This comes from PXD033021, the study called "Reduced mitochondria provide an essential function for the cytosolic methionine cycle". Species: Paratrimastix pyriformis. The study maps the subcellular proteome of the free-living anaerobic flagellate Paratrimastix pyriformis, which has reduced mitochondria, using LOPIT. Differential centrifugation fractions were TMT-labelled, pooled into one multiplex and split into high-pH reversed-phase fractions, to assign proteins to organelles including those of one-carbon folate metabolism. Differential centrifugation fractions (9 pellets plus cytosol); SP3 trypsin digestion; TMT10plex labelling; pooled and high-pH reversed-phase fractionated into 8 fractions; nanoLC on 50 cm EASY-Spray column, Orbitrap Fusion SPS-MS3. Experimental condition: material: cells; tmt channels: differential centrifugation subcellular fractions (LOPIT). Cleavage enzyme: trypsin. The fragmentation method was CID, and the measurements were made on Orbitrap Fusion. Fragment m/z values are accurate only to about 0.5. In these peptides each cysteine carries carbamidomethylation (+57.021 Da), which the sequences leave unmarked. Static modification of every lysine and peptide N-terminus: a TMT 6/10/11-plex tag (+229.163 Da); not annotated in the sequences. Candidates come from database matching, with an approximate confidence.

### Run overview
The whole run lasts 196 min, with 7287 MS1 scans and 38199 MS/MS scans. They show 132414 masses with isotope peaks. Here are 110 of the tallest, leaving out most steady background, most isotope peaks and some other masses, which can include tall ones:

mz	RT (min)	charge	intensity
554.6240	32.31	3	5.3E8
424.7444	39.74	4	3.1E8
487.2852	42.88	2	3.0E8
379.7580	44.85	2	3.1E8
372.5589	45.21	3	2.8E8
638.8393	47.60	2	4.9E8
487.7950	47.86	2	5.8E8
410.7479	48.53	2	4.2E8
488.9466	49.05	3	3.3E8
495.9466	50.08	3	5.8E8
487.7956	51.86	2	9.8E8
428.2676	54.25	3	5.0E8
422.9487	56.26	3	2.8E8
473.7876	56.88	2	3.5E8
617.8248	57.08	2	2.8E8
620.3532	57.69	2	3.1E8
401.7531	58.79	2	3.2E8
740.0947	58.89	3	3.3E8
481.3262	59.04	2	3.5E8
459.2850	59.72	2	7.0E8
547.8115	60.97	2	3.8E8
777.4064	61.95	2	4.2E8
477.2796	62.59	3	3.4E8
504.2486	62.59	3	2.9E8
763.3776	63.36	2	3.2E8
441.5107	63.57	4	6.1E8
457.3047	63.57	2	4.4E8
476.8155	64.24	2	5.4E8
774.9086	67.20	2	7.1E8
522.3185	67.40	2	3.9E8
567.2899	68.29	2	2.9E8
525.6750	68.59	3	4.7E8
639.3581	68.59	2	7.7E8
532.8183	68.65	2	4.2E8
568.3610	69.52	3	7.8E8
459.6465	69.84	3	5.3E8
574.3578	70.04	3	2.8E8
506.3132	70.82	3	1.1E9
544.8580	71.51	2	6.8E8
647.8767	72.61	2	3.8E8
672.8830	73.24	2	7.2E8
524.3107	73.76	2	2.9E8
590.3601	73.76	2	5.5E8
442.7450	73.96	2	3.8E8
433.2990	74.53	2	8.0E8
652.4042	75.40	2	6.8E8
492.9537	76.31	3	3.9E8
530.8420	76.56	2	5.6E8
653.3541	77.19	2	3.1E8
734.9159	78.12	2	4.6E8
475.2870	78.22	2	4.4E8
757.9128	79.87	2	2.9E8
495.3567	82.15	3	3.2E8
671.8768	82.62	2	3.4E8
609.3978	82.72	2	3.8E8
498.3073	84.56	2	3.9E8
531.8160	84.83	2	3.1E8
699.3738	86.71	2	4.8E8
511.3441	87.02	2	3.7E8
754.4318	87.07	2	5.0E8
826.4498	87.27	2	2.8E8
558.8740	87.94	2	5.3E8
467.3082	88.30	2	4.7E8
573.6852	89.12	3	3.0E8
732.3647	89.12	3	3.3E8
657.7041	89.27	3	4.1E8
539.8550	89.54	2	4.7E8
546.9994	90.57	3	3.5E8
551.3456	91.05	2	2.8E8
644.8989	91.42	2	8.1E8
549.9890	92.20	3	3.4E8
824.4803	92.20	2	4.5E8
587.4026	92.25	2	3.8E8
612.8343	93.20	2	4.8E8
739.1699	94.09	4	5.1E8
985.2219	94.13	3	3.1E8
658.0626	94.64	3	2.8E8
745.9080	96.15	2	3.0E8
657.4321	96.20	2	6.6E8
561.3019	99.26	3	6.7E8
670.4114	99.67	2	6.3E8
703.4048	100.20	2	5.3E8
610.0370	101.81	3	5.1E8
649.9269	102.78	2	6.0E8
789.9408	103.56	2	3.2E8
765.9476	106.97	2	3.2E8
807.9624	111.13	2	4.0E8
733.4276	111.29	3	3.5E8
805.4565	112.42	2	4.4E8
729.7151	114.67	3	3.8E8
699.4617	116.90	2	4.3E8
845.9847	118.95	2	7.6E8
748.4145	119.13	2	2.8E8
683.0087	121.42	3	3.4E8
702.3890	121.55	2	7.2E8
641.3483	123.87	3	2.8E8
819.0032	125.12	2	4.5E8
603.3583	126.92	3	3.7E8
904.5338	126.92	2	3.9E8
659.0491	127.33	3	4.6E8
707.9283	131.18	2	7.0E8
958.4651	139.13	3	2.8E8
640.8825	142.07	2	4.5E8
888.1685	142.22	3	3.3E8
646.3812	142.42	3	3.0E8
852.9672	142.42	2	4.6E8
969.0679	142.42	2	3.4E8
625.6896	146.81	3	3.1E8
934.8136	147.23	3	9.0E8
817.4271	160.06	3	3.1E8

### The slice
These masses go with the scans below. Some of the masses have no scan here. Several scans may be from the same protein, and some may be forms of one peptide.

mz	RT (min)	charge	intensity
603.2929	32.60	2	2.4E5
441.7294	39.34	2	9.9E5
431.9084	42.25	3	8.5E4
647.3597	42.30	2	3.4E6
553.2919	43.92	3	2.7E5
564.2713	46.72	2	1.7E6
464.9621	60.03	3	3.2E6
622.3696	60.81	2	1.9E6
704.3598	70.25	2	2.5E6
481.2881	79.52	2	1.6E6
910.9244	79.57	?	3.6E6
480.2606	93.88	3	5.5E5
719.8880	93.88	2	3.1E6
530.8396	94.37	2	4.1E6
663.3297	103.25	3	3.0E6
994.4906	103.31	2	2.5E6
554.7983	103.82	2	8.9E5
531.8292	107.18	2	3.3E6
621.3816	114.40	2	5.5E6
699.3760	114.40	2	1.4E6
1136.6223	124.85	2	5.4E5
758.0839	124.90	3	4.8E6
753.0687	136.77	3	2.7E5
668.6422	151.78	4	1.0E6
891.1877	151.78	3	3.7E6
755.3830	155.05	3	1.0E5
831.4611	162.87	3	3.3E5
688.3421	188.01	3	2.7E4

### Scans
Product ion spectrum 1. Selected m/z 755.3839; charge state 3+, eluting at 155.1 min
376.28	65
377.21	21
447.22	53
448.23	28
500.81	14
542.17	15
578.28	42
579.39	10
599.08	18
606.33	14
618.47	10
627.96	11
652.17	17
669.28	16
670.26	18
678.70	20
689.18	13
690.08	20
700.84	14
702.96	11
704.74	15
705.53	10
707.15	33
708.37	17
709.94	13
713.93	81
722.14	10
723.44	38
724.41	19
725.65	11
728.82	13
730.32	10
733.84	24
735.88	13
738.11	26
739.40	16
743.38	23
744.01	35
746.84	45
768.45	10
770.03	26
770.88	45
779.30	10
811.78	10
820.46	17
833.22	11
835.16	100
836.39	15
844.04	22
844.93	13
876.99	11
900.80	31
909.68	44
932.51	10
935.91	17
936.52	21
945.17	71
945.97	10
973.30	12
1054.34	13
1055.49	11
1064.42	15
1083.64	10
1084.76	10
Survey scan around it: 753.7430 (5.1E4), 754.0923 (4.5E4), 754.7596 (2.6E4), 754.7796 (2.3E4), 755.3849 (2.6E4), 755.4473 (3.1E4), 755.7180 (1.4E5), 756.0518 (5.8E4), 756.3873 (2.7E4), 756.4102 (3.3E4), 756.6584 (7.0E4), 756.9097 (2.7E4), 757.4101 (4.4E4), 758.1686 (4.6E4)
Annotated peaks: -
Putative peptide: no confident match

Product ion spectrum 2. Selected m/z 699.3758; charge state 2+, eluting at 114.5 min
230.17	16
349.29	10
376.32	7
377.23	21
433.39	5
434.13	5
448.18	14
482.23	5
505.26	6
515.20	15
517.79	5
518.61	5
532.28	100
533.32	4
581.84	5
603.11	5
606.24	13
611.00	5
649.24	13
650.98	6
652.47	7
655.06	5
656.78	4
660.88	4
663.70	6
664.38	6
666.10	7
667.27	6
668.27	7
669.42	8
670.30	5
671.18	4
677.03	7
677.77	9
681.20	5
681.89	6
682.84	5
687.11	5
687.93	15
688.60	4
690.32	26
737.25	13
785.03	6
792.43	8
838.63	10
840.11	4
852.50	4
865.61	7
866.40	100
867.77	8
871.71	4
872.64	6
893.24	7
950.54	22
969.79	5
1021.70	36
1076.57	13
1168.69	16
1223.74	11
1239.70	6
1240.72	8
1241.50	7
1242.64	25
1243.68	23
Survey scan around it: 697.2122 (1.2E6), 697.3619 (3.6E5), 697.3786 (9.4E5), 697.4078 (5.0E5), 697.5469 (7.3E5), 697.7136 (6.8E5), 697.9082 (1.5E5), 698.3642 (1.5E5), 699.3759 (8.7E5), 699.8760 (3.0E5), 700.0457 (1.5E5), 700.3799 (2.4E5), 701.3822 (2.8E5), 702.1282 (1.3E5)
Annotated peaks:
a1+ 349.29
b1+ 377.23
b2+ 448.18
b3+ 505.26
y4-NH3+ 515.20
y4+ 532.28
y4+ M+1 533.32
b4+ 606.24
precursor-H2O++ 690.32
b5+ 737.25
y6+ 792.43
b6+ 866.40
y8+ 950.54
y9+ 1021.70
b8+ 1076.57
b9+ 1223.74
Putative peptide: FAGTMEPLFR (firm, 99%)
Protein: Ribosome assembly factor mrt4 (PAPYR_3132, A0ABQ8UUV4)

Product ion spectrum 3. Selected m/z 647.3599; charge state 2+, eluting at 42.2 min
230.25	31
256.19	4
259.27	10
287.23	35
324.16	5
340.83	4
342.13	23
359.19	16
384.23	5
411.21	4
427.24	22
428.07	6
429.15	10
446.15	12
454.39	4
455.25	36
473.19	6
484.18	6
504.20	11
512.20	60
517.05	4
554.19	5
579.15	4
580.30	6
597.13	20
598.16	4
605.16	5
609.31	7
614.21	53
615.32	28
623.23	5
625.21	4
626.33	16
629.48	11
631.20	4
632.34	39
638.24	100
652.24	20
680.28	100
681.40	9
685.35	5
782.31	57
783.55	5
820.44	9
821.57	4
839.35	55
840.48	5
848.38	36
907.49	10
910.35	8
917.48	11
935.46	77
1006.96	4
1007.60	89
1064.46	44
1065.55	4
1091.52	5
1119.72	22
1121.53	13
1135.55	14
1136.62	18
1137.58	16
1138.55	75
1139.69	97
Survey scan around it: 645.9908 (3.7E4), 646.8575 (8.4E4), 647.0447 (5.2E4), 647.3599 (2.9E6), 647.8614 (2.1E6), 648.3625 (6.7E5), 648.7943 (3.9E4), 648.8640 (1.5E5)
Annotated peaks:
b1+ 287.23
y3-NH3+ 342.13
y3+ 359.19
b2+ 384.23
y9-H2O++ 411.21
a3+ 427.24
y4-NH3+ 429.15
y4+ 446.15
b3+ 455.25
a4+ 484.18
y11++ 504.20
b4+ 512.20
y5+ 517.05
y6-NH3+ 597.13
y6-NH3+ M+1 598.16
b5+ 609.31
y6+ 614.21
y6+ M+1 615.32
precursor-H2O++ 638.24
b6+ 680.28
b6+ M+1 681.40
y7+ 685.35
y8+ 782.31
a8+ 820.44
y9+ 839.35
y9+ M+1 840.48
b8+ 848.38
a9+ 907.49
y10+ 910.35
b9-H2O+ 917.48
b9+ 935.46
y11+ 1007.60
a11+ 1091.52
Putative peptide: GPAGPAPASPSR (firm, 99%)
Protein: Leucine-rich repeat and WD repeat-containing protein 1 (PAPYR_3887, A0ABQ8UNY5)

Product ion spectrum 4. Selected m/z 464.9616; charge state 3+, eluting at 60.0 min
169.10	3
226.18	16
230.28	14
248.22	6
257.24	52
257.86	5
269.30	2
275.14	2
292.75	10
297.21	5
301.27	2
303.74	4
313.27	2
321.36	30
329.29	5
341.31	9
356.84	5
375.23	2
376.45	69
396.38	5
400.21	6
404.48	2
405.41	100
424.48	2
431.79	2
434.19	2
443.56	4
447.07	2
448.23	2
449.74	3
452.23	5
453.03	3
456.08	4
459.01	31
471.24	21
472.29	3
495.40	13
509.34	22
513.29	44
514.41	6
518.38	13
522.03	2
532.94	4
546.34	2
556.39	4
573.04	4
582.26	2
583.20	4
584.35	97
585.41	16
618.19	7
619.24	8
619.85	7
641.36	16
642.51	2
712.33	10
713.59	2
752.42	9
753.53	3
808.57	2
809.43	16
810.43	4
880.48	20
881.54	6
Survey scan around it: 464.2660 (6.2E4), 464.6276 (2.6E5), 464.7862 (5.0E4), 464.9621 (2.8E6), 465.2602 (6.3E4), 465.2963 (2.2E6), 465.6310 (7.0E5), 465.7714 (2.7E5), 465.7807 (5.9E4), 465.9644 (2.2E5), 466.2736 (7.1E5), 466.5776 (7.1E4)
Annotated peaks:
y2++ 257.24
y3++ or b4++ 292.75
y4++ 321.36
b1+ 329.29
b5++ 341.31
y5++ 356.84
b6++ or y1+ 376.45
b2+ 400.21
y6++ or b7++ 405.41
precursor-H2O+++ 459.01
b3+ 471.24
b3+ M+1 472.29
b9++ 509.34
y2+ 513.29
y2+ M+1 514.41
y9++ 532.94
a4+ 556.39
y3+ or b4+ 584.35
y4+ 641.36
y4+ M+1 642.51
y5+ 712.33
b6+ 752.42
b6+ M+1 753.53
y6+ or b7+ 809.43
b8+ 880.48
b8+ M+1 881.54
Putative peptide: VAAIPAGAHK (firm, 99%)
Protein: Leucine-rich repeat and WD repeat-containing protein 1 (PAPYR_3887, A0ABQ8UNY5)

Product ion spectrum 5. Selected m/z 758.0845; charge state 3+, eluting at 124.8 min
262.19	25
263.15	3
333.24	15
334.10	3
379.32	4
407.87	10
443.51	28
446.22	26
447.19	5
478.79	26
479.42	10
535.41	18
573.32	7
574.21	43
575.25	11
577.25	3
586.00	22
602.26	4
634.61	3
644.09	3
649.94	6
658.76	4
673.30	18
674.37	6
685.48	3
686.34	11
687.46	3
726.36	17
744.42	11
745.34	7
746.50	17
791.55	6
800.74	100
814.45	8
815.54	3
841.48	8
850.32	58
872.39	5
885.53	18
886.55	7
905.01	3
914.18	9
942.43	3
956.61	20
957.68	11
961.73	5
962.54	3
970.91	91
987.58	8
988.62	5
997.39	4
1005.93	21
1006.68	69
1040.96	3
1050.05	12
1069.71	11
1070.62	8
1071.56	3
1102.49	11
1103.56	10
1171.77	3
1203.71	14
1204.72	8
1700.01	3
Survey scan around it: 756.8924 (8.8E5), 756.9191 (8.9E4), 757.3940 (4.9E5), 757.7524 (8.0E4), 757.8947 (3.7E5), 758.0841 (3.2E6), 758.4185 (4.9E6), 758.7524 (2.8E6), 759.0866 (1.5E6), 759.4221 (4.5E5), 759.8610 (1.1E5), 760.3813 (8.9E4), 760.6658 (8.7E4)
Annotated peaks:
y2+ 262.19
y3+ 333.24
b6++ 407.87
b7++ 443.51
y4+ 446.22
y4+ M+1 447.19
b8++ 478.79
b9++ 535.41
b3+ 573.32
y5+ 574.21
y5+ M+1 575.25
b10++ 586.00
y11++ 602.26
b11-H2O++ 634.61
y12-H2O++ 649.94
y12++ 658.76
y6+ 673.30
y6+ M+1 674.37
y13-H2O++ 685.48
b4+ 686.34
b4+ M+1 687.46
y7-H2O+ 726.36
y7+ 744.42
y7+ M+1 745.34
b14-H2O++ 791.55
b14++ 800.74
b6+ 814.45
b6+ M+1 815.54
y17++ or b15++ 850.32
y8+ 872.39
b7+ 885.53
b7+ M+1 886.55
b16-H2O++ 905.01
b16++ 914.18
b8+ 956.61
b8+ M+1 957.68
b17-H2O++ 961.73
b17++ 970.91
y9+ 987.58
y9+ M+1 988.62
b18++ 1005.93
b19++ 1050.05
b9+ 1069.71
b9+ M+1 1070.62
y10+ 1102.49
y11+ 1203.71
y11+ M+1 1204.72
y17+ 1700.01
Putative peptide: TLELAGAALTDDQAVQLASR (firm, 99%)
Protein: Leucine-rich repeat and WD repeat-containing protein 1 (PAPYR_3887, A0ABQ8UNY5)

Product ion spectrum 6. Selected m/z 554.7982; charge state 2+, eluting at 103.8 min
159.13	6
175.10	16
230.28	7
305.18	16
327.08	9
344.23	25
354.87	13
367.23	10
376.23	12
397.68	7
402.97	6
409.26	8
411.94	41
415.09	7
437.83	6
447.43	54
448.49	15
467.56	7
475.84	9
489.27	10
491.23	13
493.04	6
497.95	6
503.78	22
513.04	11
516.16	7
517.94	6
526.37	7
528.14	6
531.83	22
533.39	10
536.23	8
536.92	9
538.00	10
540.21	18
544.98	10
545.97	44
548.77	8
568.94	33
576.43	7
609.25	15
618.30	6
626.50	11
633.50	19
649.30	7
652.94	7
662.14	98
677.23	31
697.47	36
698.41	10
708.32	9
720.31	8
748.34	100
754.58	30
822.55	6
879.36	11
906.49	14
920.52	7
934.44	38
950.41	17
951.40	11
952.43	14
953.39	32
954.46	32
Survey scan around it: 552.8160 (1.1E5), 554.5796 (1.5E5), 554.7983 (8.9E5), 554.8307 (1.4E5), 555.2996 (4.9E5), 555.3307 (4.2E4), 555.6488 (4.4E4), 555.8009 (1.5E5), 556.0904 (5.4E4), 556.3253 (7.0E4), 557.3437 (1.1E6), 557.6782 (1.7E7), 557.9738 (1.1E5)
Annotated peaks:
Imm-W 159.13
y1+ 175.10
b2+ 344.23
y6++ 411.94
y3-NH3+ 415.09
b3+ 491.23
precursor-H2O++ 545.97
y4+ 618.30
a4+ 649.30
b4+ 677.23
a5+ 720.31
b5+ 748.34
b6+ 934.44
Putative peptide: GGFWAWR (good, 95%)
Protein: Leucine-rich repeat and WD repeat-containing protein 1 (PAPYR_3887, A0ABQ8UNY5)

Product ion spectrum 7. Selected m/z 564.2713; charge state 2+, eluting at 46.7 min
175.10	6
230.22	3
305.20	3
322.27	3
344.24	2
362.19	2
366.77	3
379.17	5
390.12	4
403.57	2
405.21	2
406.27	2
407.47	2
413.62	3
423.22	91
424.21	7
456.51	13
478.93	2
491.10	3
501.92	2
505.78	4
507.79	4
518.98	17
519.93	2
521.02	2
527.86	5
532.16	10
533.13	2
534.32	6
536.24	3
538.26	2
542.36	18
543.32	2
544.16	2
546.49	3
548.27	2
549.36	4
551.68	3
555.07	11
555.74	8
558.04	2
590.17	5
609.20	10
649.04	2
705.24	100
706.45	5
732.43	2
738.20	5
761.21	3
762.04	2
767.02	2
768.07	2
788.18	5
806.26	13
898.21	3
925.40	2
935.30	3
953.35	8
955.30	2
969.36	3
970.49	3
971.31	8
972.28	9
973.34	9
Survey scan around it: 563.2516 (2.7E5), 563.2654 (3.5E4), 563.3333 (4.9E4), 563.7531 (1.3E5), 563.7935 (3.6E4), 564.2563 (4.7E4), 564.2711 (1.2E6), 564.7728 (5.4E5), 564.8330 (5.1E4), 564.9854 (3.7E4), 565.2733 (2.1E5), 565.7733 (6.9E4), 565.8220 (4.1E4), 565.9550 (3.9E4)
Annotated peaks:
y1+ 175.10
b1+ 390.12
y3+ 423.22
y3+ M+1 424.21
a2+ 491.10
b2+ 518.98
b2+ M+1 519.93
y4+ 538.26
precursor-H2O++ 555.07
b3+ 590.17
y5+ 609.20
b4+ 705.24
y6+ 738.20
b5-H2O+ 788.18
b5+ 806.26
b6-H2O+ 935.30
b6+ 953.35
Putative peptide: CEADTFR (firm, 99%)
Protein: Kinesin-associated protein 3 (PAPYR_283, A0ABQ8UZ41)

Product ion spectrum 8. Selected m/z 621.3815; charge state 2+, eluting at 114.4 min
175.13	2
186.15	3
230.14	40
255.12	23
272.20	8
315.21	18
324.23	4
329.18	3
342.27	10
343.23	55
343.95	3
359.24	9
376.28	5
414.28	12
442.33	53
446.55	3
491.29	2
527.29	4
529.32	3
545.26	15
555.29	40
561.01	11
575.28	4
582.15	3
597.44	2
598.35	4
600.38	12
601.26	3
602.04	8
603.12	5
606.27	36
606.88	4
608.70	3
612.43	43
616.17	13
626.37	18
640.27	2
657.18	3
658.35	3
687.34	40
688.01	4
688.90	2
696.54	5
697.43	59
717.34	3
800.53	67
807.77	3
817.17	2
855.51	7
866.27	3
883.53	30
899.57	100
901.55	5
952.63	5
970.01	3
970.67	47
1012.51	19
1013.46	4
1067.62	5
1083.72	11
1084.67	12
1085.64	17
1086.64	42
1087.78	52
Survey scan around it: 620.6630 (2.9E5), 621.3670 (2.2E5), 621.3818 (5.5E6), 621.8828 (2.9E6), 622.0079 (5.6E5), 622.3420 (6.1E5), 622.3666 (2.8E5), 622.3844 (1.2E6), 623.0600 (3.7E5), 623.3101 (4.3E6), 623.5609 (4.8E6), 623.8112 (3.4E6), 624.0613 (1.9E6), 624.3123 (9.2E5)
Annotated peaks:
y1+ 175.13
y2-NH3+ 255.12
y2+ 272.20
a1+ 315.21
b1+ 343.23
y3+ 359.24
a2+ 414.28
b2+ 442.33
y4+ 545.26
b3+ 555.29
precursor-H2O++ 612.43
y5+ 616.17
b4+ 626.37
y6+ 687.34
b5+ 697.43
y7+ 800.53
a6+ 855.51
b6+ 883.53
y8+ 899.57
b7-H2O+ 952.63
b7+ 970.67
b8+ 1067.62
Putative peptide: LVLAAWSPR (firm, 99%)
Protein: Leucine-rich repeat and WD repeat-containing protein 1 (PAPYR_3887, A0ABQ8UNY5)

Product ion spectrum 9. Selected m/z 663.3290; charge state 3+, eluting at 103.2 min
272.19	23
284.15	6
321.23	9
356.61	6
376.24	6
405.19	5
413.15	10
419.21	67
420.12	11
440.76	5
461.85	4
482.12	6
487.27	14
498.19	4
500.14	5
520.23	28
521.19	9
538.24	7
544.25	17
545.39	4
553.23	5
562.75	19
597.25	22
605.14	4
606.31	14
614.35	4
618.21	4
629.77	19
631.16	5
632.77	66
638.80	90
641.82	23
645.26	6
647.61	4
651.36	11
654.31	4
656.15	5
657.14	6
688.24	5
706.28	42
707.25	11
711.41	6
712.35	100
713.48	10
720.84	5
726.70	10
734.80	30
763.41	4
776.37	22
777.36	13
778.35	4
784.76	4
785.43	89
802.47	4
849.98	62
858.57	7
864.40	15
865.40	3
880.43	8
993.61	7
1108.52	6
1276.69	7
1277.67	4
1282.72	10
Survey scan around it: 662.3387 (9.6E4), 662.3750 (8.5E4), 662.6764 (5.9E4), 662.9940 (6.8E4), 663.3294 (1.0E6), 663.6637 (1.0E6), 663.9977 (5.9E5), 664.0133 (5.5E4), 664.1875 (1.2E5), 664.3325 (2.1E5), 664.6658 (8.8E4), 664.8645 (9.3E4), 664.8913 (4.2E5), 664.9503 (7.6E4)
Annotated peaks:
y2+ 272.19
b5++ 321.23
y3+ 419.21
y3+ M+1 420.12
b8++ 440.76
b3+ 487.27
b9++ 498.19
y4+ 520.23
y4+ M+1 521.19
b4+ 544.25
b4+ M+1 545.39
b10++ 562.75
b11-H2O++ 597.25
b11++ 606.31
y11-H2O++ 629.77
b12-H2O++ 632.77
y11++ 638.80
b12++ 641.82
y5-H2O+ 688.24
y5+ 706.28
y5+ M+1 707.25
b6+ 712.35
b6+ M+1 713.48
b13++ 734.80
b14-H2O++ 776.37
y6+ 777.36
y6+ M+1 778.35
b14++ 785.43
b15-H2O++ 849.98
y7+ 864.40
y7+ M+1 865.40
b8+ 880.43
y9+ 1108.52
y11+ 1276.69
y11+ M+1 1277.67
b12+ 1282.72
Putative peptide: DAAGPAPADESAWTFPR (firm, 99%)
Protein: Kinesin-associated protein 3 (PAPYR_283, A0ABQ8UZ41)

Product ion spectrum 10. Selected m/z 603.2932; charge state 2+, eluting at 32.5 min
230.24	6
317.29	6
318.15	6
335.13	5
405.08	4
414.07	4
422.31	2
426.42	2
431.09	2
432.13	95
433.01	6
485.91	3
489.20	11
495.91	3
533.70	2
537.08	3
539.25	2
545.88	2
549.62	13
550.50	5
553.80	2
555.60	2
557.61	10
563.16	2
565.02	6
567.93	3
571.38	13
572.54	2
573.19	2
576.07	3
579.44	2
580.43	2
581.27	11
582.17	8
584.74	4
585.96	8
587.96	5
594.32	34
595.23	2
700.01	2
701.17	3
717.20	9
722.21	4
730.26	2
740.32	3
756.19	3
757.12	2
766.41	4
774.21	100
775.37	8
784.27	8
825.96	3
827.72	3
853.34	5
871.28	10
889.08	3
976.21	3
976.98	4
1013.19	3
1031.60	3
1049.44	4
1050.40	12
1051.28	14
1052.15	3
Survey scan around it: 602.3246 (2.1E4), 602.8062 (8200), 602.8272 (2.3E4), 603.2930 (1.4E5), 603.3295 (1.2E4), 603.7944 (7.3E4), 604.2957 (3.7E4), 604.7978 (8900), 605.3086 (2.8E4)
Annotated peaks:
y2+ 335.13
y3-NH3+ 405.08
b2-H2O+ 414.07
b2+ 432.13
b2+ M+1 433.01
b3+ 489.20
precursor-H2O++ 594.32
y6+ 717.20
y7+ 774.21
y7+ M+1 775.37
b6+ 784.27
b7-H2O+ 853.34
b7+ 871.28
Putative peptide: SDGPPTSCR (firm, 99%)
Protein: Leucine-rich repeat and WD repeat-containing protein 1 (PAPYR_3887, A0ABQ8UNY5)

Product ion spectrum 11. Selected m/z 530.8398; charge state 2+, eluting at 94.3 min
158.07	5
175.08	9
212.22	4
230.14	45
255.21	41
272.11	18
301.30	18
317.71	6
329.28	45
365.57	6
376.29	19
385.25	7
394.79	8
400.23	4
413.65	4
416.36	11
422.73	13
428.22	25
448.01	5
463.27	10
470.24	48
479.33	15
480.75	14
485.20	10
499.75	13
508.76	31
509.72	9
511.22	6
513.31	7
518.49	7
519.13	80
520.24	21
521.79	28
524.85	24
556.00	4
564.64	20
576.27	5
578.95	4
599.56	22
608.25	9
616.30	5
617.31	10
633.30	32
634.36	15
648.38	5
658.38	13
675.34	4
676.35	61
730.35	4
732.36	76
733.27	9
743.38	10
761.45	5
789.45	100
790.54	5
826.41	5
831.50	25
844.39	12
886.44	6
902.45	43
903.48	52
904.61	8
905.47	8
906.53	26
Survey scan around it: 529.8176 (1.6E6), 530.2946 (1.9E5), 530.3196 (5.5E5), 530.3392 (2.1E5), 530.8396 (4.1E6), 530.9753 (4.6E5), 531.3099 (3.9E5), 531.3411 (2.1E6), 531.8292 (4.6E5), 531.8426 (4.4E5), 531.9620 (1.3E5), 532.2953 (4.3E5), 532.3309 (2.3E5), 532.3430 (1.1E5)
Annotated peaks:
y1-NH3+ 158.07
y1+ 175.08
y2+ 272.11
a1+ 301.30
b1+ 329.28
y3+ 385.25
a2+ 400.23
b2+ 428.22
b3-H2O+ 511.22
precursor-H2O++ 521.79
y5-NH3+ 616.30
y5+ 633.30
y5+ M+1 634.36
a4+ 648.38
b4-H2O+ 658.38
b4+ 676.35
y6+ 732.36
y6+ M+1 733.27
a5+ 761.45
b5+ 789.45
b5+ M+1 790.54
b6+ 886.44
Putative peptide: VVTFIPR (firm, 98%)
Protein: CDP-alcohol phosphatidyltransferase (PAPYR_150, A0ABQ8V1H3)

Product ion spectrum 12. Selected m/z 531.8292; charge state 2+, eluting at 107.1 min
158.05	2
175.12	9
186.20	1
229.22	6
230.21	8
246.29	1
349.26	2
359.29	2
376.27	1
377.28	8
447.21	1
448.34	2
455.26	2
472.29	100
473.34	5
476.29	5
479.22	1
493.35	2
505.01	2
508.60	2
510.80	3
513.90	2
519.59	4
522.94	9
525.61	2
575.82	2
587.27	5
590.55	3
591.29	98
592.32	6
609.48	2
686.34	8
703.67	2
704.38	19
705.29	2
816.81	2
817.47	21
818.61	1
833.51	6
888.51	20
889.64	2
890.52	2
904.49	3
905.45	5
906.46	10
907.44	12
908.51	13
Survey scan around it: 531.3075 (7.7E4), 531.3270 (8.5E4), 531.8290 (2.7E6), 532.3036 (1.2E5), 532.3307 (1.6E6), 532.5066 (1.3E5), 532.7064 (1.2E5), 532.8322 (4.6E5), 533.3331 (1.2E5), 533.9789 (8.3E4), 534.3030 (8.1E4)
Annotated peaks:
y1+ 175.12
y2-NH3+ 229.22
a1+ 349.26
b1+ 377.28
a2+ 448.34
y4+ 472.29
y4+ M+1 473.34
b2+ 476.29
precursor-H2O++ 522.94
y5+ 587.27
b3+ 591.29
b3+ M+1 592.32
y6+ 686.34
b4+ 704.38
b4+ M+1 705.29
b5+ 817.47
b5+ M+1 818.61
b6+ 888.51
b6+ M+1 889.64
Putative peptide: FVDLIAR (firm, 99%)
Protein: Kinesin-associated protein 3 (PAPYR_283, A0ABQ8UZ41)

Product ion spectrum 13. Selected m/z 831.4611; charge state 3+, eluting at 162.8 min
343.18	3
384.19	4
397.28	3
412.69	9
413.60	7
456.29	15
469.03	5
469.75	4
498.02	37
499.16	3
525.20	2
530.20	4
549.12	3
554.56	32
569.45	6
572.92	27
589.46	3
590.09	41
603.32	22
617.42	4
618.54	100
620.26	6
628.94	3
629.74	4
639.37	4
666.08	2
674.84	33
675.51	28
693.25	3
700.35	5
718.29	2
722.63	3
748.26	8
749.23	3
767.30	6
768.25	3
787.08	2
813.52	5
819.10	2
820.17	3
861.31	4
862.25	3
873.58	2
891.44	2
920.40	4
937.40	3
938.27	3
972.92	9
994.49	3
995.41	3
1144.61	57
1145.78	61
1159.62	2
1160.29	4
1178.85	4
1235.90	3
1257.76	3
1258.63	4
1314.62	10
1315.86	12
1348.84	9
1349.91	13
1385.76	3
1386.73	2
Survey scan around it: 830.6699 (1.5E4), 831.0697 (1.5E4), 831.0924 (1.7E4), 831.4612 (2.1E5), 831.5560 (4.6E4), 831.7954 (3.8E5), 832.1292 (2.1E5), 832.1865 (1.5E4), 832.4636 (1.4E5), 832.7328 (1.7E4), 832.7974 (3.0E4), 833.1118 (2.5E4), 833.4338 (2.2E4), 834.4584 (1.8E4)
Annotated peaks:
b7++ 412.69
b9++ 498.02
y5+ 549.12
b10++ 554.56
y10++ 572.92
b11++ 590.09
y6-NH3+ 603.32
b12++ 618.54
y6+ 620.26
b5+ 639.37
b13++ 674.84
y13++ 693.25
y7+ 748.26
y7+ M+1 749.23
b6+ 767.30
b6+ M+1 768.25
y8+ 861.31
b18++ 972.92
b9+ 994.49
y10+ 1144.61
b22++ 1159.62
b11+ 1178.85
b12+ 1235.90
y11+ 1257.76
y12+ 1314.62
b13+ 1348.84
y13+ 1385.76
y13+ M+1 1386.73
Putative peptide: GAPALQGLGLAGLPWLQAGDAMR (firm, 99%)
Protein: Leucine-rich repeat and WD repeat-containing protein 1 (PAPYR_3887, A0ABQ8UNY5)

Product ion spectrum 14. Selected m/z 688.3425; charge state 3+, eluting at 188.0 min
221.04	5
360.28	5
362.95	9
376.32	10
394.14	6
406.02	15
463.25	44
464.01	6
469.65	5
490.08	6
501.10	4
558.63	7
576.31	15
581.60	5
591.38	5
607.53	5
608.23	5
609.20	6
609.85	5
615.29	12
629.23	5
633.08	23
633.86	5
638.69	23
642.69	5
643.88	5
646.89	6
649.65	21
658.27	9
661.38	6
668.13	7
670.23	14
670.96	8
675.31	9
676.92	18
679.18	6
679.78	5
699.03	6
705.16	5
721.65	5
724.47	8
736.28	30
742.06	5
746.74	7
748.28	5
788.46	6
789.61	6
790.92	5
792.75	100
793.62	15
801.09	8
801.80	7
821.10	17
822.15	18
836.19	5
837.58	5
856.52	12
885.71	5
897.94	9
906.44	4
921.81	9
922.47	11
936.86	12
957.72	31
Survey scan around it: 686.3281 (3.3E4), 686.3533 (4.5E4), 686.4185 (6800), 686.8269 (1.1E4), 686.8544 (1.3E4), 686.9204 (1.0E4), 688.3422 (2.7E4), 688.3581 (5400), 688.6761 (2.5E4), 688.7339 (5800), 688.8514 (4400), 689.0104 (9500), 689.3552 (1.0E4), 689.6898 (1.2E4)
Annotated peaks: -
Putative peptide: no peptide assigned

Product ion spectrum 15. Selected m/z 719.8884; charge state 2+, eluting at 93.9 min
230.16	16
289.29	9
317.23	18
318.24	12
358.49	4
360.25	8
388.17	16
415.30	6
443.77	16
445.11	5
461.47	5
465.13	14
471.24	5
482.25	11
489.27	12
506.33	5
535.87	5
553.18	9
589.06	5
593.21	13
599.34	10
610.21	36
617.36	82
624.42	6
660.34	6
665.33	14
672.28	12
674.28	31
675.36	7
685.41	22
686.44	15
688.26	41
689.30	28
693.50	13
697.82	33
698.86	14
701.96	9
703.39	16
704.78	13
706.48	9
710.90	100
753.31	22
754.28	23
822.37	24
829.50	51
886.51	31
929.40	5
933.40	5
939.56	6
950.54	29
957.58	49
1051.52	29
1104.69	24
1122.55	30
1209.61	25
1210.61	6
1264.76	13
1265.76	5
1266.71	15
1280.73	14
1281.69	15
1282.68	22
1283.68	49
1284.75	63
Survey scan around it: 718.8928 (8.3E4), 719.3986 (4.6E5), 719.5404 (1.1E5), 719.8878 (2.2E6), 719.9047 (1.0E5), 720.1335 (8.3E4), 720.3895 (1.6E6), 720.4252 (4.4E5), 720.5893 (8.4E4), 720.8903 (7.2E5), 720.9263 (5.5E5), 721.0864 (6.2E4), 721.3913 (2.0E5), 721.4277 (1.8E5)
Annotated peaks:
a1+ 289.29
b1+ 317.23
a2+ 360.25
b2+ 388.17
a3+ 461.47
y3-NH3+ 465.13
b3-H2O+ 471.24
y3+ 482.25
b3+ 489.27
y4+ 553.18
y5-NH3+ 593.21
b4-H2O+ 599.34
y5+ 610.21
b4+ 617.36
precursor-H2O++ 710.90
y7+ 822.37
b6+ 829.50
b7+ 886.51
y8-NH3+ 933.40
b8-H2O+ 939.56
y8+ 950.54
b8+ 957.58
y9+ 1051.52
b9+ 1104.69
y10+ 1122.55
b10+ 1264.76
b10+ M+1 1265.76
Putative peptide: SATQVLGAFCR (firm, 99%)
Protein: Leucine-rich repeat and WD repeat-containing protein 1 (PAPYR_3887, A0ABQ8UNY5)

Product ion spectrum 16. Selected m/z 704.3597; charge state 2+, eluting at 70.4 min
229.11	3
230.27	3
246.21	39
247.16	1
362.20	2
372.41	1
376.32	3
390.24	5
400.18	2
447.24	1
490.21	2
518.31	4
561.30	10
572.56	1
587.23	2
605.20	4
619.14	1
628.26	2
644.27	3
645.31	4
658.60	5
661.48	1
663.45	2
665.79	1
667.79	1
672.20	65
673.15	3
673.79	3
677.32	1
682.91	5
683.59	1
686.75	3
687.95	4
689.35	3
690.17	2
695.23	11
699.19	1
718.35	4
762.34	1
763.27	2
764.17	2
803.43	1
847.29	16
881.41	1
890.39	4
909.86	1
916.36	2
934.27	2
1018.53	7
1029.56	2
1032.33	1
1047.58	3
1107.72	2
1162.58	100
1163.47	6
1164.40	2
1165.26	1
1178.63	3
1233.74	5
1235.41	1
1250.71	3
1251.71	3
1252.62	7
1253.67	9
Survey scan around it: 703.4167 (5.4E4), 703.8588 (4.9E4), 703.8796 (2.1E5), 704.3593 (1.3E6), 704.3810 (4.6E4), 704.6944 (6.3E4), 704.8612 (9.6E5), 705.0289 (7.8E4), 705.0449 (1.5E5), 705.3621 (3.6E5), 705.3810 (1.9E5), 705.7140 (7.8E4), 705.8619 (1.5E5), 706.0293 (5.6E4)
Annotated peaks:
y2-NH3+ 229.11
y2+ 246.21
a1+ 362.20
b1+ 390.24
b3+ 518.31
y5+ 561.30
b4+ 605.20
precursor-H2O++ 695.23
b5+ 718.35
b6+ 847.29
y8+ 890.39
y10+ 1018.53
b8+ 1047.58
b9+ 1162.58
b9+ M+1 1163.47
b10+ 1233.74
Putative peptide: CGASLESLDAR (firm, 99%)
Protein: Leucine-rich repeat and WD repeat-containing protein 1 (PAPYR_3887, A0ABQ8UNY5)

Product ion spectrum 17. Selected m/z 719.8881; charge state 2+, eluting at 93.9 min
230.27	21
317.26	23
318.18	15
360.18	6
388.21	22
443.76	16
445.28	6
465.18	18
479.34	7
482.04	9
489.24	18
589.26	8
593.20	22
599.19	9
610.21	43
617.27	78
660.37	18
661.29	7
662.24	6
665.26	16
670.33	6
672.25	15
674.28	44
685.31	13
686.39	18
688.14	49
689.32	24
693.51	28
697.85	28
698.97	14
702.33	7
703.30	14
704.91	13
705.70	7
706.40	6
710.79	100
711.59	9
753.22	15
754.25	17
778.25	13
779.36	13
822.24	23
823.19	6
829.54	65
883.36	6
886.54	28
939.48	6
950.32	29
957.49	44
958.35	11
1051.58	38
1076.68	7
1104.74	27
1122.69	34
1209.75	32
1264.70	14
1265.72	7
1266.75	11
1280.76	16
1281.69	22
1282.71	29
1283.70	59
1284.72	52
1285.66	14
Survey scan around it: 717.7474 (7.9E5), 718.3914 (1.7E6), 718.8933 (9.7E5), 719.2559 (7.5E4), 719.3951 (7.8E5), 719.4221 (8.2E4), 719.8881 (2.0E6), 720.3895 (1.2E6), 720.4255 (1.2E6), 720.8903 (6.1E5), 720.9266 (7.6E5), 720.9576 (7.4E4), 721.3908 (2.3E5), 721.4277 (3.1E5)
The same precursor as scan 15 and at about the same time. Recurring here: scan 15's b9+, b10+, y3+, y5+, y7+, y8+, y9+ and y10+.
Annotated peaks:
b1+ 317.26
a2+ 360.18
b2+ 388.21
y3-NH3+ 465.18
y3+ 482.04
b3+ 489.24
a4+ 589.26
y5-NH3+ 593.20
b4-H2O+ 599.19
y5+ 610.21
b4+ 617.27
y6-NH3+ 706.40
precursor-H2O++ 710.79
y7+ 822.24
y7+ M+1 823.19
b6+ 829.54
b7+ 886.54
b8-H2O+ 939.48
y8+ 950.32
b8+ 957.49
b8+ M+1 958.35
y9+ 1051.58
a9+ 1076.68
b9+ 1104.74
y10+ 1122.69
b10+ 1264.70
b10+ M+1 1265.72
Putative peptide: SATQVLGAFCR (firm, 99%)
Protein: Leucine-rich repeat and WD repeat-containing protein 1 (PAPYR_3887, A0ABQ8UNY5)

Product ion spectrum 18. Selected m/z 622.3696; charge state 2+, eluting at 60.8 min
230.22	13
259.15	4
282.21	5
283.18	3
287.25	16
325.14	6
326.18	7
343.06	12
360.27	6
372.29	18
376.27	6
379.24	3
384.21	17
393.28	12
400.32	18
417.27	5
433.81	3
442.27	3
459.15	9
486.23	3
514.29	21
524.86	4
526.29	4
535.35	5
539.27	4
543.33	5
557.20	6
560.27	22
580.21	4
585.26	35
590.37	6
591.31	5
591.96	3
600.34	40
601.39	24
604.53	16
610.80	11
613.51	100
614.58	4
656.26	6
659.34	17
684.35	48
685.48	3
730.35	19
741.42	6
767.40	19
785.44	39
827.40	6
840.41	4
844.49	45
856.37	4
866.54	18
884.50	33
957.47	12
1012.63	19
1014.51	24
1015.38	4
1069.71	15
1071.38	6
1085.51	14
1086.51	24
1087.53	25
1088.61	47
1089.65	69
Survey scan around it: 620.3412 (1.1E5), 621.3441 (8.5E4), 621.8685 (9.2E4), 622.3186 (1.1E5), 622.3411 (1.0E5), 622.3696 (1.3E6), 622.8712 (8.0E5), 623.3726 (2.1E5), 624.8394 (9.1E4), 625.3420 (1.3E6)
Annotated peaks:
a1+ 259.15
b1+ 287.25
y3-NH3+ 343.06
y3+ 360.27
a2+ 372.29
b2+ 400.32
y4-NH3+ 442.27
y4+ 459.15
a3+ 486.23
b3+ 514.29
y5-NH3+ 543.33
y5+ 560.27
b4+ 585.26
precursor-H2O++ 613.51
y6+ 659.34
b5+ 684.35
b5+ M+1 685.48
y7+ 730.35
b6-H2O+ 767.40
b6+ 785.44
y8-NH3+ 827.40
y8+ 844.49
b7-H2O+ 866.54
b7+ 884.50
y9+ 957.47
b8+ 1012.63
b9+ 1069.71
Putative peptide: GINAVTVQGR (firm, 99%)
Protein: Leucine-rich repeat and WD repeat-containing protein 1 (PAPYR_3887, A0ABQ8UNY5)

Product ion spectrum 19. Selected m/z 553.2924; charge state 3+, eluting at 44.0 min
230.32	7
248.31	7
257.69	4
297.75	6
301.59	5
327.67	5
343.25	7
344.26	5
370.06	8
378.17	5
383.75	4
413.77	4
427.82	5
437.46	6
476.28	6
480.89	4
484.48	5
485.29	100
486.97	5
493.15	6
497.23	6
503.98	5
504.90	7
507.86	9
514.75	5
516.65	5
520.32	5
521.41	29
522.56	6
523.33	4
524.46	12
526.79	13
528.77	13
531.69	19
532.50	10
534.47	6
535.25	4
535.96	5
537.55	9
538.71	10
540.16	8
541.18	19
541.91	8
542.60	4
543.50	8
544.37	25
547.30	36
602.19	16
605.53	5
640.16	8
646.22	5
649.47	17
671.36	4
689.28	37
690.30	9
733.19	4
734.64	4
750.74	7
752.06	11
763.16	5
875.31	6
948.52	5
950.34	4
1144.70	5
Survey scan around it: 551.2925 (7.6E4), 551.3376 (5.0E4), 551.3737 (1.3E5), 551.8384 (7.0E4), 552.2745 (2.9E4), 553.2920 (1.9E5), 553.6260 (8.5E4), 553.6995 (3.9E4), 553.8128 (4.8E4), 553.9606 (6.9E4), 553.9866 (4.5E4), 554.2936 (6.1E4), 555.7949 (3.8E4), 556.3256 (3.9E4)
Annotated peaks:
b6++ 427.82
b7++ 485.29
b2-NH3+ 497.23
y10++ 524.46
b8++ 528.77
precursor-H2O+++ 547.30
y5+ 602.19
b11-H2O++ 640.16
b11++ 649.47
y6+ 689.28
y6+ M+1 690.30
y8+ 875.31
Putative peptide: RQPATADSPGSWR (firm, 99%)
Protein: Kinesin-associated protein 3 (PAPYR_283, A0ABQ8UZ41)

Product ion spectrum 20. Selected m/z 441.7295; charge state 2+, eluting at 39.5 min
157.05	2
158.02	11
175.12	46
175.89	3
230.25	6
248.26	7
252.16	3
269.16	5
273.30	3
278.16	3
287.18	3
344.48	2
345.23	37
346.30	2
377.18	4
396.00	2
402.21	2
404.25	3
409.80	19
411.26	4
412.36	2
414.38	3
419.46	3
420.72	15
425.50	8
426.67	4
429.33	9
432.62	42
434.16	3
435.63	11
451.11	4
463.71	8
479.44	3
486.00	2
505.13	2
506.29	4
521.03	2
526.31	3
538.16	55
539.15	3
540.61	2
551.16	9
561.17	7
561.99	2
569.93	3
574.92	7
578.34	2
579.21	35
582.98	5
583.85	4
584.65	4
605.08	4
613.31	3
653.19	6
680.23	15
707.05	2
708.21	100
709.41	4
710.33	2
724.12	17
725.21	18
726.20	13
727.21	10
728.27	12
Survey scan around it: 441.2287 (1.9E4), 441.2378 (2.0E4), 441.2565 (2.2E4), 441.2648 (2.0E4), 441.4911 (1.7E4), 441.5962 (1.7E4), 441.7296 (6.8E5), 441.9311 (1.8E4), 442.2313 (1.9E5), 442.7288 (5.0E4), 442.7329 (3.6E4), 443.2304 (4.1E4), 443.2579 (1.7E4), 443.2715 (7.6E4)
Annotated peaks: -
Putative peptide: unidentified

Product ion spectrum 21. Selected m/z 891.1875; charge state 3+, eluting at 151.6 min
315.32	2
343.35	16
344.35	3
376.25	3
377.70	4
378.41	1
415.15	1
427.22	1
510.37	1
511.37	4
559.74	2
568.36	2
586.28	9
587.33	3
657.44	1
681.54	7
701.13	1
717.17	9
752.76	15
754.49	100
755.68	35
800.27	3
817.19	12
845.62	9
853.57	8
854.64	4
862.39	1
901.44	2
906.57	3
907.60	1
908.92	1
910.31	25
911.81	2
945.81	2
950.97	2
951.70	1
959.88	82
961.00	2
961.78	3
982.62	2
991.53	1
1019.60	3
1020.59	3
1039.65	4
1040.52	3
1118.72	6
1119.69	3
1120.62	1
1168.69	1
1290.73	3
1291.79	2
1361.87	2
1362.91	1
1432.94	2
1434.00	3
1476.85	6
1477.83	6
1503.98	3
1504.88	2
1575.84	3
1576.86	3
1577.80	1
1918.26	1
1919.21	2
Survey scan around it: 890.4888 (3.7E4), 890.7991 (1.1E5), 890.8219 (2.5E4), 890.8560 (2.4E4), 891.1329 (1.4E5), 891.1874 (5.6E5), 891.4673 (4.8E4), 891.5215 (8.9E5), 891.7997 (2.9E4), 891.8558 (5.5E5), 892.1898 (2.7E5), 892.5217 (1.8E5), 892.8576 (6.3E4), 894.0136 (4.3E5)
Annotated peaks:
b1+ 343.35
y1+ 376.25
y5++ 377.70
b3+ 511.37
y3+ 586.28
y3+ M+1 587.33
y4+ 657.44
b11++ 681.54
b12++ 717.17
b13++ 752.76
y5+ 754.49
y5+ M+1 755.68
b14++ 817.19
b15++ 845.62
y6+ 853.57
y6+ M+1 854.64
b7+ 906.57
b7+ M+1 907.60
b16++ 910.31
b17++ 959.88
y7+ 982.62
b8+ 1019.60
y8+ 1039.65
y8+ M+1 1040.52
b9+ 1118.72
b9+ M+1 1119.69
y9+ 1168.69
b11+ 1361.87
b11+ M+1 1362.91
b12+ 1432.94
b13+ 1503.98
b13+ M+1 1504.88
Putative peptide: LPAGPLQIVNEAAEGEVPAPIK (firm, 99%)
Protein: Ribosome assembly factor mrt4 (PAPYR_3132, A0ABQ8UUV4)

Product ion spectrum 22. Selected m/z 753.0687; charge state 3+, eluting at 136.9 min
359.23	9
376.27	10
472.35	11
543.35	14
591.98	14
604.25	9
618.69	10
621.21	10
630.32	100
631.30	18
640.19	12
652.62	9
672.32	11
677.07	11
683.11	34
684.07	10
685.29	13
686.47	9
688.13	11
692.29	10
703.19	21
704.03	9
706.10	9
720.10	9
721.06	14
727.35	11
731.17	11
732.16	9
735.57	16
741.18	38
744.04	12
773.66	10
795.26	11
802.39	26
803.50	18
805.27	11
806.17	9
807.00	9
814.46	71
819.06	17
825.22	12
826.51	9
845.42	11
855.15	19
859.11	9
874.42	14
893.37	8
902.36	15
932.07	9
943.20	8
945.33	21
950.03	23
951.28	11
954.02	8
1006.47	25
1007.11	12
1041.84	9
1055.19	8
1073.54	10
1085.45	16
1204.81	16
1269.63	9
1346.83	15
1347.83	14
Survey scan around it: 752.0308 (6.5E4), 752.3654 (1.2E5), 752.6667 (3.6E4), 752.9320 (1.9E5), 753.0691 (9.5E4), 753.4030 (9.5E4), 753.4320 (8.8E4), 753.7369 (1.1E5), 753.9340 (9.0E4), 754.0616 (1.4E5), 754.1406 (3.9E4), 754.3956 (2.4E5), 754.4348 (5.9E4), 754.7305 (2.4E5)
Annotated peaks:
y3+ 359.23
y4+ 472.35
y5+ 543.35
b9++ 621.21
b4+ 630.32
b4+ M+1 631.30
y6+ 672.32
b11-H2O++ 683.11
b11++ 692.29
b5+ 727.35
y15++ 814.46
y8+ 874.42
b15++ 893.37
b16++ 950.03
b17++ 1006.47
Putative peptide: STLVPPEQCAAAMEALLAR (firm, 99%)
Protein: Leucine-rich repeat and WD repeat-containing protein 1 (PAPYR_3887, A0ABQ8UNY5)

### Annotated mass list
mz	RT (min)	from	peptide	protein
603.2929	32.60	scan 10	SDGPPTSCR	Leucine-rich repeat and WD repeat-containing protein 1 (A0ABQ8UNY5)
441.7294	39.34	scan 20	unassigned	-
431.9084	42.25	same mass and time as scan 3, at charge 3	GPAGPAPASPSR	Leucine-rich repeat and WD repeat-containing protein 1 (A0ABQ8UNY5)
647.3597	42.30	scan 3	GPAGPAPASPSR	Leucine-rich repeat and WD repeat-containing protein 1 (A0ABQ8UNY5)
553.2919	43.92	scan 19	RQPATADSPGSWR	Kinesin-associated protein 3 (A0ABQ8UZ41)
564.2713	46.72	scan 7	CEADTFR	Kinesin-associated protein 3 (A0ABQ8UZ41)
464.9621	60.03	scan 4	VAAIPAGAHK	Leucine-rich repeat and WD repeat-containing protein 1 (A0ABQ8UNY5)
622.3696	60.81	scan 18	GINAVTVQGR	Leucine-rich repeat and WD repeat-containing protein 1 (A0ABQ8UNY5)
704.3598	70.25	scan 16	CGASLESLDAR	Leucine-rich repeat and WD repeat-containing protein 1 (A0ABQ8UNY5)
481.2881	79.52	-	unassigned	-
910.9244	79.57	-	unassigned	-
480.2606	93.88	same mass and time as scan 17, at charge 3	SATQVLGAFCR	Leucine-rich repeat and WD repeat-containing protein 1 (A0ABQ8UNY5)
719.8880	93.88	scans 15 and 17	SATQVLGAFCR	Leucine-rich repeat and WD repeat-containing protein 1 (A0ABQ8UNY5)
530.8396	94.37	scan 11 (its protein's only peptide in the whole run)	VVTFIPR	CDP-alcohol phosphatidyltransferase (A0ABQ8V1H3) (rests on one peptide)
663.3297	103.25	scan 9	DAAGPAPADESAWTFPR	Kinesin-associated protein 3 (A0ABQ8UZ41)
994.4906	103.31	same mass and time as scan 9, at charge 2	DAAGPAPADESAWTFPR	Kinesin-associated protein 3 (A0ABQ8UZ41)
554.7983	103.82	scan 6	GGFWAWR	Leucine-rich repeat and WD repeat-containing protein 1 (A0ABQ8UNY5)
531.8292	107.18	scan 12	FVDLIAR	Kinesin-associated protein 3 (A0ABQ8UZ41)
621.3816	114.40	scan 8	LVLAAWSPR	Leucine-rich repeat and WD repeat-containing protein 1 (A0ABQ8UNY5)
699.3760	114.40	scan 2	FAGTMEPLFR	Ribosome assembly factor mrt4 (A0ABQ8UUV4)
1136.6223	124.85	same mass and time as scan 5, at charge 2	TLELAGAALTDDQAVQLASR	Leucine-rich repeat and WD repeat-containing protein 1 (A0ABQ8UNY5)
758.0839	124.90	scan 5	TLELAGAALTDDQAVQLASR	Leucine-rich repeat and WD repeat-containing protein 1 (A0ABQ8UNY5)
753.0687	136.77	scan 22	STLVPPEQCAAAMEALLAR	Leucine-rich repeat and WD repeat-containing protein 1 (A0ABQ8UNY5)
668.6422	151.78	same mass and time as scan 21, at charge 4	LPAGPLQIVNEAAEGEVPAPIK	Ribosome assembly factor mrt4 (A0ABQ8UUV4)
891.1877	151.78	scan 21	LPAGPLQIVNEAAEGEVPAPIK	Ribosome assembly factor mrt4 (A0ABQ8UUV4)
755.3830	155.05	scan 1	unassigned	-
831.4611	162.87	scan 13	GAPALQGLGLAGLPWLQAGDAMR	Leucine-rich repeat and WD repeat-containing protein 1 (A0ABQ8UNY5)
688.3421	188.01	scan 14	unassigned	-

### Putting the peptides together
- Scans 2 and 21: 2 peptides of Ribosome assembly factor mrt4 (PAPYR_3132, A0ABQ8UUV4). These scans cover residues 136-167 of its 251 residues.
- Scans 3, 4, 5, 6, 8, 10, 13, 15, 16, 17, 18 and 22: 11 peptides of Leucine-rich repeat and WD repeat-containing protein 1 (PAPYR_3887, A0ABQ8UNY5). These scans cover residues 51-60, 116-122, 203-211, 380-388, 531-560, 803-822, 839-849, 884-895, 941-963 and 1009-1018 of its 1120 residues.
- Scans 7, 9, 12 and 19: 4 peptides of Kinesin-associated protein 3 (PAPYR_283, A0ABQ8UZ41). These scans cover residues 485-498, 512-528 and 740-752 of its 1689 residues.